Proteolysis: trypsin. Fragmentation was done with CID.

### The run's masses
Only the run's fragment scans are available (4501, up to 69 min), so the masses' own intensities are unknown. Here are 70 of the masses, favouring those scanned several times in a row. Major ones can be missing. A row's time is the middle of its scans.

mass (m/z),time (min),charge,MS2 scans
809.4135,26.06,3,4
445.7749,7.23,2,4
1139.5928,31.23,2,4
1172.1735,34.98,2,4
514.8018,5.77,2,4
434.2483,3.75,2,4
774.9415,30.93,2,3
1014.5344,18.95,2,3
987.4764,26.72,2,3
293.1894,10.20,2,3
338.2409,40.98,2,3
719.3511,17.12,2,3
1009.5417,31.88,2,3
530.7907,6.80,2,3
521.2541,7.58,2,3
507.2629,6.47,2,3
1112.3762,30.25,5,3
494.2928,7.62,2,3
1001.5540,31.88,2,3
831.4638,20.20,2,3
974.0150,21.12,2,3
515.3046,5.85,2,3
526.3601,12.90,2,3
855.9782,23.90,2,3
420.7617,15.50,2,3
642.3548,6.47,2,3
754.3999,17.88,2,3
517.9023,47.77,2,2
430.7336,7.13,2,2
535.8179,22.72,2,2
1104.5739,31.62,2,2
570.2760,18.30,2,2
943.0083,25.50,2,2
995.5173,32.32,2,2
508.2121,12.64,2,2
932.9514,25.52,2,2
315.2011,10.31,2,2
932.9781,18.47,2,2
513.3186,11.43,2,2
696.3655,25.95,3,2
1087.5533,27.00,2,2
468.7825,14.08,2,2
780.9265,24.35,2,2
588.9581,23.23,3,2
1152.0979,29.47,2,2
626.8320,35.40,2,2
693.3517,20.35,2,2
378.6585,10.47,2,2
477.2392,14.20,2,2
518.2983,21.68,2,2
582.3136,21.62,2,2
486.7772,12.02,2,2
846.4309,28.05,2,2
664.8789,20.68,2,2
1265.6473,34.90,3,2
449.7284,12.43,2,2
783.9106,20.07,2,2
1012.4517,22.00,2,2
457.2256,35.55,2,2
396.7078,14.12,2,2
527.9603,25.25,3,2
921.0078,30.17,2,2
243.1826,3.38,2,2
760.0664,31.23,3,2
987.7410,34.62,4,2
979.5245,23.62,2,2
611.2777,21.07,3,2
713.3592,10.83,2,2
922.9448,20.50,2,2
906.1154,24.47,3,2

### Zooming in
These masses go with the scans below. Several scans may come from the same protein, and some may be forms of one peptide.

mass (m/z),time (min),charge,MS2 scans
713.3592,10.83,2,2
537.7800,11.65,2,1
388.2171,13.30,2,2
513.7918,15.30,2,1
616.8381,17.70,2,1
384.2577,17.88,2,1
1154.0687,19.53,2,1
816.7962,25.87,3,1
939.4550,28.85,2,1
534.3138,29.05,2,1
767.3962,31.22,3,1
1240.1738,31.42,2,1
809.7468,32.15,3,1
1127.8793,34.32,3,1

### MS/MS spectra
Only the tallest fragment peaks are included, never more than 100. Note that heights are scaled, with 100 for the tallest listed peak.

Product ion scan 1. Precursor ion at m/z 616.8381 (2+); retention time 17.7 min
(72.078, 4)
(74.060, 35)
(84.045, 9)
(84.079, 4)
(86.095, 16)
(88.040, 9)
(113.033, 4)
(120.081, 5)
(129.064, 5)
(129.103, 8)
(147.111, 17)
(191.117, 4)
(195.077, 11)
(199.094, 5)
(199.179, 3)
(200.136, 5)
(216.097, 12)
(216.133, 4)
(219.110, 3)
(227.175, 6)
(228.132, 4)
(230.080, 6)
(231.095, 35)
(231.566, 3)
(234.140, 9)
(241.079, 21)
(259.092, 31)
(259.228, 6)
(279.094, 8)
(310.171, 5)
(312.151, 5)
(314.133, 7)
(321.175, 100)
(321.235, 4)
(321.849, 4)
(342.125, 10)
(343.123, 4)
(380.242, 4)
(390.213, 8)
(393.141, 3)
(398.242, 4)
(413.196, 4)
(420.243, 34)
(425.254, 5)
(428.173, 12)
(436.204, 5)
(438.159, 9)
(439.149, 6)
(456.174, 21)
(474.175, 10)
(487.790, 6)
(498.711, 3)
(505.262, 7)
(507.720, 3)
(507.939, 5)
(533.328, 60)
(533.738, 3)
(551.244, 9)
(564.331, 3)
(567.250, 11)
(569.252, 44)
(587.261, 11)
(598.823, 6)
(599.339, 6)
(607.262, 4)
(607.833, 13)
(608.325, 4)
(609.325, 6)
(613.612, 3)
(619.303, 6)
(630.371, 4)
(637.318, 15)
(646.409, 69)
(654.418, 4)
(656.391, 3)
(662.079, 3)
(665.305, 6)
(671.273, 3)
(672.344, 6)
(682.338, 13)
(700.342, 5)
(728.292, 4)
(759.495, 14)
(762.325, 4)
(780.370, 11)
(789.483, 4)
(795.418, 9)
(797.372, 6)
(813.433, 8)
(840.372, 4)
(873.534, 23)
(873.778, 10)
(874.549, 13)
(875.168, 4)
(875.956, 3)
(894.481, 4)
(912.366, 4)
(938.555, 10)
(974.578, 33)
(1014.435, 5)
Explained peaks: 72.078 immonium V; 74.060 immonium T; 84.045 immonium E-H2O; 84.079 immonium K-NH3; 86.095 immonium L/I; 129.103 y1-H2O; 147.111 y1; 199.179 int LI-CO; 200.136 int NL-CO; 216.097 int TN; 216.133 y2-H2O; 227.175 int LI; 228.132 int NL; 231.095 a2; 234.140 y2; 241.079 b2-H2O; 259.092 b2; 321.175 y3; 342.125 b3-H2O; 420.243 y4; 456.174 b4-H2O; 474.175 b4; 487.790 y9++; 533.328 y5; 569.252 b5-H2O; 587.261 b5; 607.833 precursor-H2O++; 608.325 precursor-NH3++; 646.409 y6; 682.338 b6-H2O; 700.342 b6; 759.495 y7; 795.418 b7-H2O; 813.433 b7; 873.534 y8; 894.481 b8-H2O; 974.578 y9
Top hit: EETNLIIVSSK
ID confidence: 99%

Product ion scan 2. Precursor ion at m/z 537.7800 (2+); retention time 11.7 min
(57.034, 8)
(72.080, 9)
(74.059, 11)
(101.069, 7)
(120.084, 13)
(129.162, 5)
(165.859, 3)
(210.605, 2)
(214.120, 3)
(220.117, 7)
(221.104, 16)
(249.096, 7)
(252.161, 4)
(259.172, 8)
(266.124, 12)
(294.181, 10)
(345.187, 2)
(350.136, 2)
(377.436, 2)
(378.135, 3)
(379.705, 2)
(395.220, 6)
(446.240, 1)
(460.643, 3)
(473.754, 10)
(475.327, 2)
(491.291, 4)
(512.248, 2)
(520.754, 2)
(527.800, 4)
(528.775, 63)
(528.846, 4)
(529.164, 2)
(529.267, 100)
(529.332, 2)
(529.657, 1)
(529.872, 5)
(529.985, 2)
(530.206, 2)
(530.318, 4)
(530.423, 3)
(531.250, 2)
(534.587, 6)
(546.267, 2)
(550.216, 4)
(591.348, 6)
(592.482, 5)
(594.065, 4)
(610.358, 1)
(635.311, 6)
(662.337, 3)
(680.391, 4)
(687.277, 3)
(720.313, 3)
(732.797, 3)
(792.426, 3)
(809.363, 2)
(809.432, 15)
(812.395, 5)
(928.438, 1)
Explained peaks: 74.059 immonium T; 101.069 a1; 120.084 immonium F; 249.096 b2-NH3; 266.124 b2; 294.181 y2; 378.135 b3-NH3; 395.220 y3; 473.754 y8++; 491.291 y4-NH3; 528.775 precursor-H2O++; 529.267 precursor-NH3++; 550.216 b5-NH3; 591.348 y5-H2O; 662.337 b6-H2O; 680.391 y6; 792.426 y7-NH3; 809.432 y7; 928.438 b8
Top hit: QHEATLTFK
ID confidence: 95%

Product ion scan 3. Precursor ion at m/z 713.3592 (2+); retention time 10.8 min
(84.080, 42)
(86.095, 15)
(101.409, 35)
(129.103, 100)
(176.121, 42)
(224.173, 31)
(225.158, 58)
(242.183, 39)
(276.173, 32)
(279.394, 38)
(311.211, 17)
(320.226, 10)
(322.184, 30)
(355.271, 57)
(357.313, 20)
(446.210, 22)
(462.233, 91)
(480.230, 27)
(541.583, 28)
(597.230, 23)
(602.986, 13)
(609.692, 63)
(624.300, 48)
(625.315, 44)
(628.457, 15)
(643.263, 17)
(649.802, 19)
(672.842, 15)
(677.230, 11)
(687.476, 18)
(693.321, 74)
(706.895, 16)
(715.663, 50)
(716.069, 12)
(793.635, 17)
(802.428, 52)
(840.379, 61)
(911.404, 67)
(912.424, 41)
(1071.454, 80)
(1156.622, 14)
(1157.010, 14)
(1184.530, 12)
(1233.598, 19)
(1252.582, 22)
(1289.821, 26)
Explained peaks: 84.080 immonium K-NH3; 86.095 immonium L/I; 224.173 b2-H2O; 225.158 b2-NH3; 242.183 b2; 355.271 b3; 624.300 y5; 802.428 b7; 840.379 y7; 911.404 y8; 1071.454 y9; 1184.530 y10; 1233.598 b11-H2O
Top hit: KLIC[Carbamidomethyl]ATN[Deamidated]GQTYR
ID confidence: 80%
Protein: Kazal-like domain-containing protein (LOC102149479, A0A9L0S0X5), if the peptide is right

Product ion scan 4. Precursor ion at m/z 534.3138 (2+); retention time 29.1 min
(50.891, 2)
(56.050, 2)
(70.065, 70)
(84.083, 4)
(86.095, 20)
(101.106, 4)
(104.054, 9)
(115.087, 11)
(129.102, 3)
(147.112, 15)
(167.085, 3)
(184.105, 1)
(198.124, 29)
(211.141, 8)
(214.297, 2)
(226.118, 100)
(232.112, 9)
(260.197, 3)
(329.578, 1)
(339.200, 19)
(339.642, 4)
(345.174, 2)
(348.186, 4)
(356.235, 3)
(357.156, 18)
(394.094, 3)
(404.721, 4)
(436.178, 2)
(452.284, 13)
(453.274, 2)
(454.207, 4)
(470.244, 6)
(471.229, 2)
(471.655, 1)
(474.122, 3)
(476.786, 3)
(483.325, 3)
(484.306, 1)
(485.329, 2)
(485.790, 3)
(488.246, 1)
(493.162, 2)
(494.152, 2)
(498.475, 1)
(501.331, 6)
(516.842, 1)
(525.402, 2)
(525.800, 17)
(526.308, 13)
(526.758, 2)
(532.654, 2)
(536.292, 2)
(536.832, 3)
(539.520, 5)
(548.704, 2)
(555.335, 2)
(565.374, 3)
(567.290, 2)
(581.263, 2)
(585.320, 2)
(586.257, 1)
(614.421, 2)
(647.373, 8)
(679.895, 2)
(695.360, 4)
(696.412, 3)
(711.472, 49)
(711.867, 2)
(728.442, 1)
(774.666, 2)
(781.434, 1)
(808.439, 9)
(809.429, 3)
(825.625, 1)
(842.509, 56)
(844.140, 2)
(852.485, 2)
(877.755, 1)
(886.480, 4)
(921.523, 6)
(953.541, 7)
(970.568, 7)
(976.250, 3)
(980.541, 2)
Explained peaks: 86.095 immonium L/I; 129.102 y1-H2O; 147.112 y1; 260.197 y2; 404.721 b7++; 454.207 b4; 525.800 precursor-NH3++; 614.421 y5; 695.360 b6; 808.439 b7; 921.523 b8
Top hit: TSHQQLILK
ID confidence: 75%

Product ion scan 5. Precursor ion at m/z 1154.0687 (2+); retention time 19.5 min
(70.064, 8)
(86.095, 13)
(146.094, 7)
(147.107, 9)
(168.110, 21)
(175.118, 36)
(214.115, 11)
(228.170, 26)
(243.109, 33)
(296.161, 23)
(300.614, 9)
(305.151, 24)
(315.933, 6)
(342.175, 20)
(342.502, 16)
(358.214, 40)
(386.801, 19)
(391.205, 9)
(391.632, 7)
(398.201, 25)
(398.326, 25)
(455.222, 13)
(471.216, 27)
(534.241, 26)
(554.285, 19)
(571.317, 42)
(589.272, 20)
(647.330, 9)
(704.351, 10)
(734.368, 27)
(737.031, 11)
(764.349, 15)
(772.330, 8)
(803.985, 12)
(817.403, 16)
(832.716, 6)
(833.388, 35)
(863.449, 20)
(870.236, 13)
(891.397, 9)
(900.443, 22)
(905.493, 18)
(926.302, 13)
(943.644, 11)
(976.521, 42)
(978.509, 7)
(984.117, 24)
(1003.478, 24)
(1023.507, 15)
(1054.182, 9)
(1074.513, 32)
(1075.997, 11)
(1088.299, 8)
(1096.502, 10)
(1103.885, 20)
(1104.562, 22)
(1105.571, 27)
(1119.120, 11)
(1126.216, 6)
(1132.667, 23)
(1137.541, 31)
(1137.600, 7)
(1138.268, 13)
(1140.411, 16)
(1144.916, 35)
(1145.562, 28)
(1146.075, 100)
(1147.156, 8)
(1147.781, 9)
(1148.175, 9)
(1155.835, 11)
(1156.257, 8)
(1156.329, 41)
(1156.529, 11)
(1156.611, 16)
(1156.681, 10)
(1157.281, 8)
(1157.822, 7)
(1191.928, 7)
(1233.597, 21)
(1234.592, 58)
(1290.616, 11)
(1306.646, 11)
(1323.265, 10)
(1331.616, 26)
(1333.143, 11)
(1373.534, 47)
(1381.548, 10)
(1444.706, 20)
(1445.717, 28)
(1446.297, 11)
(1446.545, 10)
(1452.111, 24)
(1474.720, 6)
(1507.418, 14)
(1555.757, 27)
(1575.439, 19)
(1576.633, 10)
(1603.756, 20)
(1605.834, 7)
Explained peaks: 86.095 immonium L/I; 175.118 y1; 342.175 int QNV; 358.214 b3; 455.222 b4-NH3; 534.241 y4; 554.285 b5-NH3; 571.317 b5; 647.330 y5; 704.351 y6; 734.368 b6; 833.388 y7; 976.521 b8; 1003.478 y9; 1074.513 y10; 1104.562 b9; 1105.571 b9 13C; 1145.562 precursor-NH3++; 1233.597 b10; 1331.616 y12; 1444.706 y13; 1445.717 y13 13C; 1474.720 b13; 1555.757 y14-H2O; 1603.756 b14
Top hit: KTQNVYELQEAGIEGIC[Carbamidomethyl]QAR
ID confidence: 99%

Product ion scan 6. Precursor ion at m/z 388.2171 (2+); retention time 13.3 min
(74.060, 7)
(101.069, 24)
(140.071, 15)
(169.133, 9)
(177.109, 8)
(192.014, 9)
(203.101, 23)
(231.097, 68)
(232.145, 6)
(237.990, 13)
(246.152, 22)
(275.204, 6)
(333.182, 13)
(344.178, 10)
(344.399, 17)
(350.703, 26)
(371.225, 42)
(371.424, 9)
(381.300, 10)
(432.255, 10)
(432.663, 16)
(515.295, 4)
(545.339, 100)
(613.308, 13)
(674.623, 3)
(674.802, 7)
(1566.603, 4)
Explained peaks: 74.060 a1; 203.101 a2; 231.097 b2; 232.145 y2; 333.182 y3; 344.178 b3; 371.225 int LVTG; 432.255 y4; 545.339 y5
Top hit: TELVTGR
ID confidence: 95%

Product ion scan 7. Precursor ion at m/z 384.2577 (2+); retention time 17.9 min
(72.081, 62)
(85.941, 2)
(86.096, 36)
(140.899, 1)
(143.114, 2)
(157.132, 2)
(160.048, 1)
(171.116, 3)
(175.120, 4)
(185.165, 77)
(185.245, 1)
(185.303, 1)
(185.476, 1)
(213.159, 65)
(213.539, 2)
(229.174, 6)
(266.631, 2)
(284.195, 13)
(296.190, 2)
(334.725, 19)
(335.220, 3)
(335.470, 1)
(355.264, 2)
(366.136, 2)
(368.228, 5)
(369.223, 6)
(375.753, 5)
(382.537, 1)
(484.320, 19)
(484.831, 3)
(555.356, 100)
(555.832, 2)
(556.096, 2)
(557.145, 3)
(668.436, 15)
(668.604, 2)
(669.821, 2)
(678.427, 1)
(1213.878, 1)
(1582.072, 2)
Explained peaks: 72.081 immonium V; 86.096 immonium L/I; 175.120 y1; 185.165 a2; 213.159 b2; 284.195 b3; 334.725 y6++; 368.228 y3-NH3; 484.320 y4; 555.356 y5; 668.436 y6
Top hit: VLAVLPR
ID confidence: 50%
Other candidates: VLAVPLR - 5%; VLALPVR - 5%
The evidence is split between these peptides.

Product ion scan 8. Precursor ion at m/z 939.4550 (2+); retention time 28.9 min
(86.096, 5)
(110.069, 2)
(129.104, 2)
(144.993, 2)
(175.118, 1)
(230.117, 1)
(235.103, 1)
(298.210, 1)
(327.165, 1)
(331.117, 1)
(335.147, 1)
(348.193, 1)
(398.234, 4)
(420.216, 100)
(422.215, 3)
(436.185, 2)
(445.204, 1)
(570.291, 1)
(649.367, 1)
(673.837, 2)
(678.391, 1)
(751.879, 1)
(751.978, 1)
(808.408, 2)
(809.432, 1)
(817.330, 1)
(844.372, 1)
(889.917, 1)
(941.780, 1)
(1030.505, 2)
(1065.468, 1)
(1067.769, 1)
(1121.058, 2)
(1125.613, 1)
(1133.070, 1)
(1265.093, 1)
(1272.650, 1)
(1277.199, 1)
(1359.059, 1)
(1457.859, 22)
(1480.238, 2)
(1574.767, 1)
Explained peaks: 86.096 immonium L/I; 175.118 y1; 348.193 a3; 445.204 b4-H2O; 678.391 y5; 808.408 y14++; 809.432 y6
Top hit: FDISGSLEGYMDFLKR
ID confidence: 90%

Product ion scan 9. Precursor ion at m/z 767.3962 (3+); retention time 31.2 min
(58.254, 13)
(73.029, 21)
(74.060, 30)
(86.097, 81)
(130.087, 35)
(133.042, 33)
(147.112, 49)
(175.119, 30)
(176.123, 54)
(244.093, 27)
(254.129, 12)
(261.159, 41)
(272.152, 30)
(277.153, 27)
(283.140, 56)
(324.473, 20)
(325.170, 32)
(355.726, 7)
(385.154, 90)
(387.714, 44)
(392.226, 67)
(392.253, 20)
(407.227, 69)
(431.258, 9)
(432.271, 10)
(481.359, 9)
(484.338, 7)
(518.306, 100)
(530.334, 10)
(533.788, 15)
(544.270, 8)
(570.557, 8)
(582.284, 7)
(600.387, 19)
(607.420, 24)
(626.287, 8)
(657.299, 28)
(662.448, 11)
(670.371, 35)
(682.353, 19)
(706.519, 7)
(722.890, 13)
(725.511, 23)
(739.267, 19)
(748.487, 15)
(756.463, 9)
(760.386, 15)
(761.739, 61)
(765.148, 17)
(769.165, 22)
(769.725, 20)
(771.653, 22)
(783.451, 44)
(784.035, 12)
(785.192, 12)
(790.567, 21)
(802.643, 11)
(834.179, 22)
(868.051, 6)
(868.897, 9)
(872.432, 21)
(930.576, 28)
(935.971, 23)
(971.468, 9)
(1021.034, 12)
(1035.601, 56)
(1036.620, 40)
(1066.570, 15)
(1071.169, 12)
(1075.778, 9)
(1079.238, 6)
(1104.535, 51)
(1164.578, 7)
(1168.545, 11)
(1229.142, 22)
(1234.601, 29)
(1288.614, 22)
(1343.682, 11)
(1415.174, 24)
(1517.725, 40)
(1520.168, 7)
Explained peaks: 74.060 y1++; 86.097 immonium L/I; 130.087 y1-NH3; 147.112 y1; 254.129 b2-H2O; 261.159 y2; 277.153 b4-H2O++; 392.226 b6++; 431.258 y4; 533.788 b9++; 582.284 y5; 670.371 b5; 783.451 b6; 1066.570 b9; 1234.601 y11; 1288.614 y12-NH3; 1517.725 y14
Top hit: RDWLVIPDAAAAYIYEAVNK with a sodium ion in place of a proton (+21.982 Da); the site is not settled
ID confidence: 30%

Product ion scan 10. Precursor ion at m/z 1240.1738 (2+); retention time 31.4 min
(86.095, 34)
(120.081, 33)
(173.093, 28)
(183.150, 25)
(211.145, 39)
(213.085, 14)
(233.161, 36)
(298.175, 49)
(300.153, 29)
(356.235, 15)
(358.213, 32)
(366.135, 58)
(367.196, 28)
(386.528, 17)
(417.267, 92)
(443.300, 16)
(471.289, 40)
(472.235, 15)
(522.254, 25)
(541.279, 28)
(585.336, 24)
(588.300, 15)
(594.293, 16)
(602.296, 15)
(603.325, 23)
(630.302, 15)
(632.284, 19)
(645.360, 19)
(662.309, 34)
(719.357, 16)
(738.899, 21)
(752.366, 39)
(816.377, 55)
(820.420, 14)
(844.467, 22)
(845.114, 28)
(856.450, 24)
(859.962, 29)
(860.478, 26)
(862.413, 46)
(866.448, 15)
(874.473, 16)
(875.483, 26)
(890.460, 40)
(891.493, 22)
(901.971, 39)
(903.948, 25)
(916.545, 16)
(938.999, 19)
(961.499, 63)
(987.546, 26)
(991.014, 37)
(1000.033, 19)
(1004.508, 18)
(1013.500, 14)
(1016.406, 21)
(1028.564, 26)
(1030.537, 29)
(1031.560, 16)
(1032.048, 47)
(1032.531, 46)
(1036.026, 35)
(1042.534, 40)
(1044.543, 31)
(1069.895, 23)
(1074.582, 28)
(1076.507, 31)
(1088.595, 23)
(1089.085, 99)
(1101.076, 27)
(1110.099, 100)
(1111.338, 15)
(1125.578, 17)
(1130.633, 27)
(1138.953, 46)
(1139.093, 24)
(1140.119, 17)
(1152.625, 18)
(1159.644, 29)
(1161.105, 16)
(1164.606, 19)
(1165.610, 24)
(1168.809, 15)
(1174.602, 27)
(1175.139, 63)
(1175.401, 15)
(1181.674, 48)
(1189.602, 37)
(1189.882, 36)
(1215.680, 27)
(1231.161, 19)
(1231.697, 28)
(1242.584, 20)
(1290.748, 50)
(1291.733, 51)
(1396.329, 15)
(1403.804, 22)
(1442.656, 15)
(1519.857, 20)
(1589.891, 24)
Explained peaks: 86.095 immonium L/I; 120.081 immonium F; 233.161 a2; 298.175 int PIS; 300.153 int ADI; 358.213 b3; 417.267 y4; 443.300 a4; 471.289 b4; 472.235 int PISSS; 585.336 y6-H2O; 603.325 y6; 645.360 b6; 844.467 y8; 874.473 y17++; 890.460 b9; 938.999 b18++; 961.499 b10; 1032.048 b20++; 1076.507 b11; 1088.595 b21++; 1101.076 y22-H2O++; 1110.099 y22++; 1139.093 b22++; 1165.610 b23-H2O++; 1174.602 b23++; 1189.602 b12; 1231.161 precursor-H2O++; 1290.748 y12; 1403.804 y13; 1589.891 y15
Top hit: FLPISSSSAADIPVHIQIDAITAL
ID confidence: 99%

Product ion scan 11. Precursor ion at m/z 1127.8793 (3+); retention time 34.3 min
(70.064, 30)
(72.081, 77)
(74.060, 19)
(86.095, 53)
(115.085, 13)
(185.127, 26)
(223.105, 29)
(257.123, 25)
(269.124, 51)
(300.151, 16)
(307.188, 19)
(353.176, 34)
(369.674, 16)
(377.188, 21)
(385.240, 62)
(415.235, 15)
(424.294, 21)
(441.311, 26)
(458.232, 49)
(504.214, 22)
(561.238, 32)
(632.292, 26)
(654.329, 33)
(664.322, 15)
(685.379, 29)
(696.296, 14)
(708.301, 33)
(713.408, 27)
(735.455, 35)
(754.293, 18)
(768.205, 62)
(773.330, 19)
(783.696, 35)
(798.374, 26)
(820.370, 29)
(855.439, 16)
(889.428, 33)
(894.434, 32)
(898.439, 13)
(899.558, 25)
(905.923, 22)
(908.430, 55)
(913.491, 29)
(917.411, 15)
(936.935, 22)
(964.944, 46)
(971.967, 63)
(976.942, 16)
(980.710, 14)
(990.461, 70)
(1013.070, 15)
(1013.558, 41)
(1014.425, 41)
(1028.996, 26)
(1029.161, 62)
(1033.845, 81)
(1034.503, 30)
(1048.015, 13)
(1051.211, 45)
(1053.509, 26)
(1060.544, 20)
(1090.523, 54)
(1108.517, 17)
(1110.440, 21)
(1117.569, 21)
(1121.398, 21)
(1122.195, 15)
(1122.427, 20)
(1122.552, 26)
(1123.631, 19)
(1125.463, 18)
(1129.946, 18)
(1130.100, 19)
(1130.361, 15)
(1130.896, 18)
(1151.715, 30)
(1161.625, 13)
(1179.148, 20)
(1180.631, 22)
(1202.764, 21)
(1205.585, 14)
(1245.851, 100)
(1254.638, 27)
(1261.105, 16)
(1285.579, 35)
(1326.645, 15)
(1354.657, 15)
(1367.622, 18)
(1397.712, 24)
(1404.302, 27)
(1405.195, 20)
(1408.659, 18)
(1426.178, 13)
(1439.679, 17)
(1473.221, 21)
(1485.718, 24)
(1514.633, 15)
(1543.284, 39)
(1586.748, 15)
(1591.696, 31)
Explained peaks: no ion series assigned
Top hit: unknown

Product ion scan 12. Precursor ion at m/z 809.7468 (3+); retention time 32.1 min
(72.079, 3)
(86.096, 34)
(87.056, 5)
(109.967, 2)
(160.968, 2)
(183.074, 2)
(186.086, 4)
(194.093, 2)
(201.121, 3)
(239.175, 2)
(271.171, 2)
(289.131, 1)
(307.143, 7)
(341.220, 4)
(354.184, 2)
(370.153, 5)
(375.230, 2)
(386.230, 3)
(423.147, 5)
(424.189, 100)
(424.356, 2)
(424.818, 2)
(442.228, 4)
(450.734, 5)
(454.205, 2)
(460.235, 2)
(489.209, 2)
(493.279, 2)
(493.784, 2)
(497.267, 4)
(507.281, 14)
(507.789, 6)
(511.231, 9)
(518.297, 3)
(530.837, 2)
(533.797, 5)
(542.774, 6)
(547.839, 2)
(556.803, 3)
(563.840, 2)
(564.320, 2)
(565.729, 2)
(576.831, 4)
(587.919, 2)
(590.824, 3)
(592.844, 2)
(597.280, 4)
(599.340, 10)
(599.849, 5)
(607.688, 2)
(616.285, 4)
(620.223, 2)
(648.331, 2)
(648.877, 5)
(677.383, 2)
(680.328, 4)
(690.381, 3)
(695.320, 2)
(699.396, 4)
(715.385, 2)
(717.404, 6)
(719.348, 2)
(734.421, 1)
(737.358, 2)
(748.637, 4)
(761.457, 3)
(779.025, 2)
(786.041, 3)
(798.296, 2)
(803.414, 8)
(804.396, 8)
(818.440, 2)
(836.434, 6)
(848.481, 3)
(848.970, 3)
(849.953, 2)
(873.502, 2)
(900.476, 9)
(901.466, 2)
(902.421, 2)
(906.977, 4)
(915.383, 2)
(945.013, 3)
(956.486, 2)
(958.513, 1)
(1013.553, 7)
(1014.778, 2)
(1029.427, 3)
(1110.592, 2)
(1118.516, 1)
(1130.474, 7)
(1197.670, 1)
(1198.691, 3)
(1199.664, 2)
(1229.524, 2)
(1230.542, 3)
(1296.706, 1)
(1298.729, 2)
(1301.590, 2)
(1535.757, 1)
Explained peaks: 72.079 immonium V; 86.096 immonium L/I; 87.056 immonium N; 289.131 y2-H2O; 307.143 y2; 442.228 b8-NH3++; 450.734 b8++; 454.205 y3; 507.281 b9++; 511.231 y4; 590.824 b11-NH3++; 599.340 b11++; 648.877 b12++; 699.396 b13++; 715.385 b6; 803.414 precursor-H2O+++; 836.434 b16++; 900.476 b8; 915.383 y7; 1013.553 b9; 1029.427 y9; 1130.474 y10; 1197.670 b11
Top hit: RNSMLIANLLAVTGGC[Carbamidomethyl]LMGFC[Carbamidomethyl]K picked at isotope +1
ID confidence: 99%
Protein: Solute carrier family 2, facilitated glucose transporter member 3 (SLC2A3, A0A9L0RYT5)

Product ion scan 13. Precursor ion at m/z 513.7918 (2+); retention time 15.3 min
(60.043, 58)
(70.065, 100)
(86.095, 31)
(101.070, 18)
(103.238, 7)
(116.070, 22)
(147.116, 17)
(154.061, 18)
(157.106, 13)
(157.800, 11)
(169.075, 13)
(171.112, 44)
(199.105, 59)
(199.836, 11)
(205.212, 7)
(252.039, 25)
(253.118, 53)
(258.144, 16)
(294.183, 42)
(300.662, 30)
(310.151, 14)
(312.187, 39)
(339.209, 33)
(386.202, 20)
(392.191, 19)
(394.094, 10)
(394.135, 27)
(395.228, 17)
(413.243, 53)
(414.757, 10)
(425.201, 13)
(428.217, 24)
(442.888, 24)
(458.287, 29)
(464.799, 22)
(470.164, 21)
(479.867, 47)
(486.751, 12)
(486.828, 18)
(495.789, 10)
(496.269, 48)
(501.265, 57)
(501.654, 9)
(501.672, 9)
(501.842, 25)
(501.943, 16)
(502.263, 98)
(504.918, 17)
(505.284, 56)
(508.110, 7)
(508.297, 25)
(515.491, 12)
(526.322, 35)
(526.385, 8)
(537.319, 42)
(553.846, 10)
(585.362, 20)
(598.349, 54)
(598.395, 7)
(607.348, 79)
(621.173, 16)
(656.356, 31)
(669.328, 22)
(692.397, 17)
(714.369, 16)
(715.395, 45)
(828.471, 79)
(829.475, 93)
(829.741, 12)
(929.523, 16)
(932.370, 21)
Explained peaks: 70.065 immonium P; 86.095 immonium L/I; 101.070 immonium Q; 147.116 y1; 171.112 a2; 199.105 b2; 258.144 y2-NH3; 294.183 b3-H2O; 312.187 b3; 386.202 y3-H2O; 395.228 b4-H2O; 413.243 b4; 501.265 y4; 505.284 precursor-NH3++; 526.322 b5; 715.395 y6; 828.471 y7; 929.523 y8
Top hit: PTITIPEQK
ID confidence: 99%

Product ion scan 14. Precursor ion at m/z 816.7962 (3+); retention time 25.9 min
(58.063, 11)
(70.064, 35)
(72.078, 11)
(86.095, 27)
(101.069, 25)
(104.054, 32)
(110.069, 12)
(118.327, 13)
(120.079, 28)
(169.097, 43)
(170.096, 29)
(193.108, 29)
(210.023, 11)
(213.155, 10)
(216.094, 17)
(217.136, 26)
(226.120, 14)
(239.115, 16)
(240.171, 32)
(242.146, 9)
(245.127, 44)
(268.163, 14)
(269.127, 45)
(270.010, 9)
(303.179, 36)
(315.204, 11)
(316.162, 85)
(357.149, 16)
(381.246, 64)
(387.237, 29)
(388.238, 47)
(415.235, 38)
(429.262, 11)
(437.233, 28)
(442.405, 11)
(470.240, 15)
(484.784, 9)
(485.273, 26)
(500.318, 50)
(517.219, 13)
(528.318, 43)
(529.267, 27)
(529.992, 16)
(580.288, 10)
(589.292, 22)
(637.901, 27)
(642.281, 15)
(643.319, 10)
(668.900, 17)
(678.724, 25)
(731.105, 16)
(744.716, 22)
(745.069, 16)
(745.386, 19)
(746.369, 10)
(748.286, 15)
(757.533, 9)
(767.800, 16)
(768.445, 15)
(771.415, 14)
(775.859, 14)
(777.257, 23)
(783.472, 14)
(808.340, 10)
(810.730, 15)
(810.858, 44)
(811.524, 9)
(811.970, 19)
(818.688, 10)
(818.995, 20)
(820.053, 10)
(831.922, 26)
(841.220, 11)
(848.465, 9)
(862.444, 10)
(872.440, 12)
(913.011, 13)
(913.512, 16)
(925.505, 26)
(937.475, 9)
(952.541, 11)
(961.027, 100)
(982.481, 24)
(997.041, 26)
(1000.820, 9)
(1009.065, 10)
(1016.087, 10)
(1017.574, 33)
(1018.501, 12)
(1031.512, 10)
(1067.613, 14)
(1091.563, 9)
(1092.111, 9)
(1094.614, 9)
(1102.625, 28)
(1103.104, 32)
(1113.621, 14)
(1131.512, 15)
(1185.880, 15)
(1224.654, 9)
Explained peaks: 70.064 immonium P; 72.078 immonium V; 86.095 immonium L/I; 101.069 immonium Q; 104.054 immonium M; 120.079 immonium F; 217.136 a2; 245.127 b2; 268.163 int PAV; 303.179 y2; 316.162 b3; 381.246 int PAVL; 387.237 a4; 415.235 b4; 470.240 int LPQM; 500.318 a5; 528.318 b5; 529.267 y4; 643.319 y5; 668.900 y11-H2O++; 771.415 y6; 848.465 y14++; 872.440 y7; 952.541 y16-NH3++; 961.027 y16++; 1009.065 y17-NH3++; 1017.574 y17++; 1094.614 b10; 1102.625 y19++; 1113.621 y9
Top hit: FPAVLPQMPLQLIKTKNPEQR
ID confidence: 99%

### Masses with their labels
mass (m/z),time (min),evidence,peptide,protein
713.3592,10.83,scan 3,KLIC[Carbamidomethyl]ATN[Deamidated]GQTYR (uncertain),"Kazal-like domain-containing protein (A0A9L0S0X5), if the peptide is right"
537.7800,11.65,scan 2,QHEATLTFK,-
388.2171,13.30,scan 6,TELVTGR,-
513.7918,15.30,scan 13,PTITIPEQK,-
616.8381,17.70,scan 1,EETNLIIVSSK,-
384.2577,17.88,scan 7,VLAVLPR (only a guess),-
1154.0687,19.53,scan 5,KTQNVYELQEAGIEGIC[Carbamidomethyl]QAR,-
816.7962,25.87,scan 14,FPAVLPQMPLQLIKTKNPEQR,-
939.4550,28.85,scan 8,FDISGSLEGYMDFLKR,-
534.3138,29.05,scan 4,TSHQQLILK (uncertain),-
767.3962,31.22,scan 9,"RDWLVIPDAAAAYIYEAVNK, carrying a sodium ion in place of a proton (+21.982 Da) at an undetermined site (only a guess)",-
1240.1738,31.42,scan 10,FLPISSSSAADIPVHIQIDAITAL,-
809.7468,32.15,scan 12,RNSMLIANLLAVTGGC[Carbamidomethyl]LMGFC[Carbamidomethyl]K picked at isotope +1,SLC2A3
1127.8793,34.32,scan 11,unassigned,-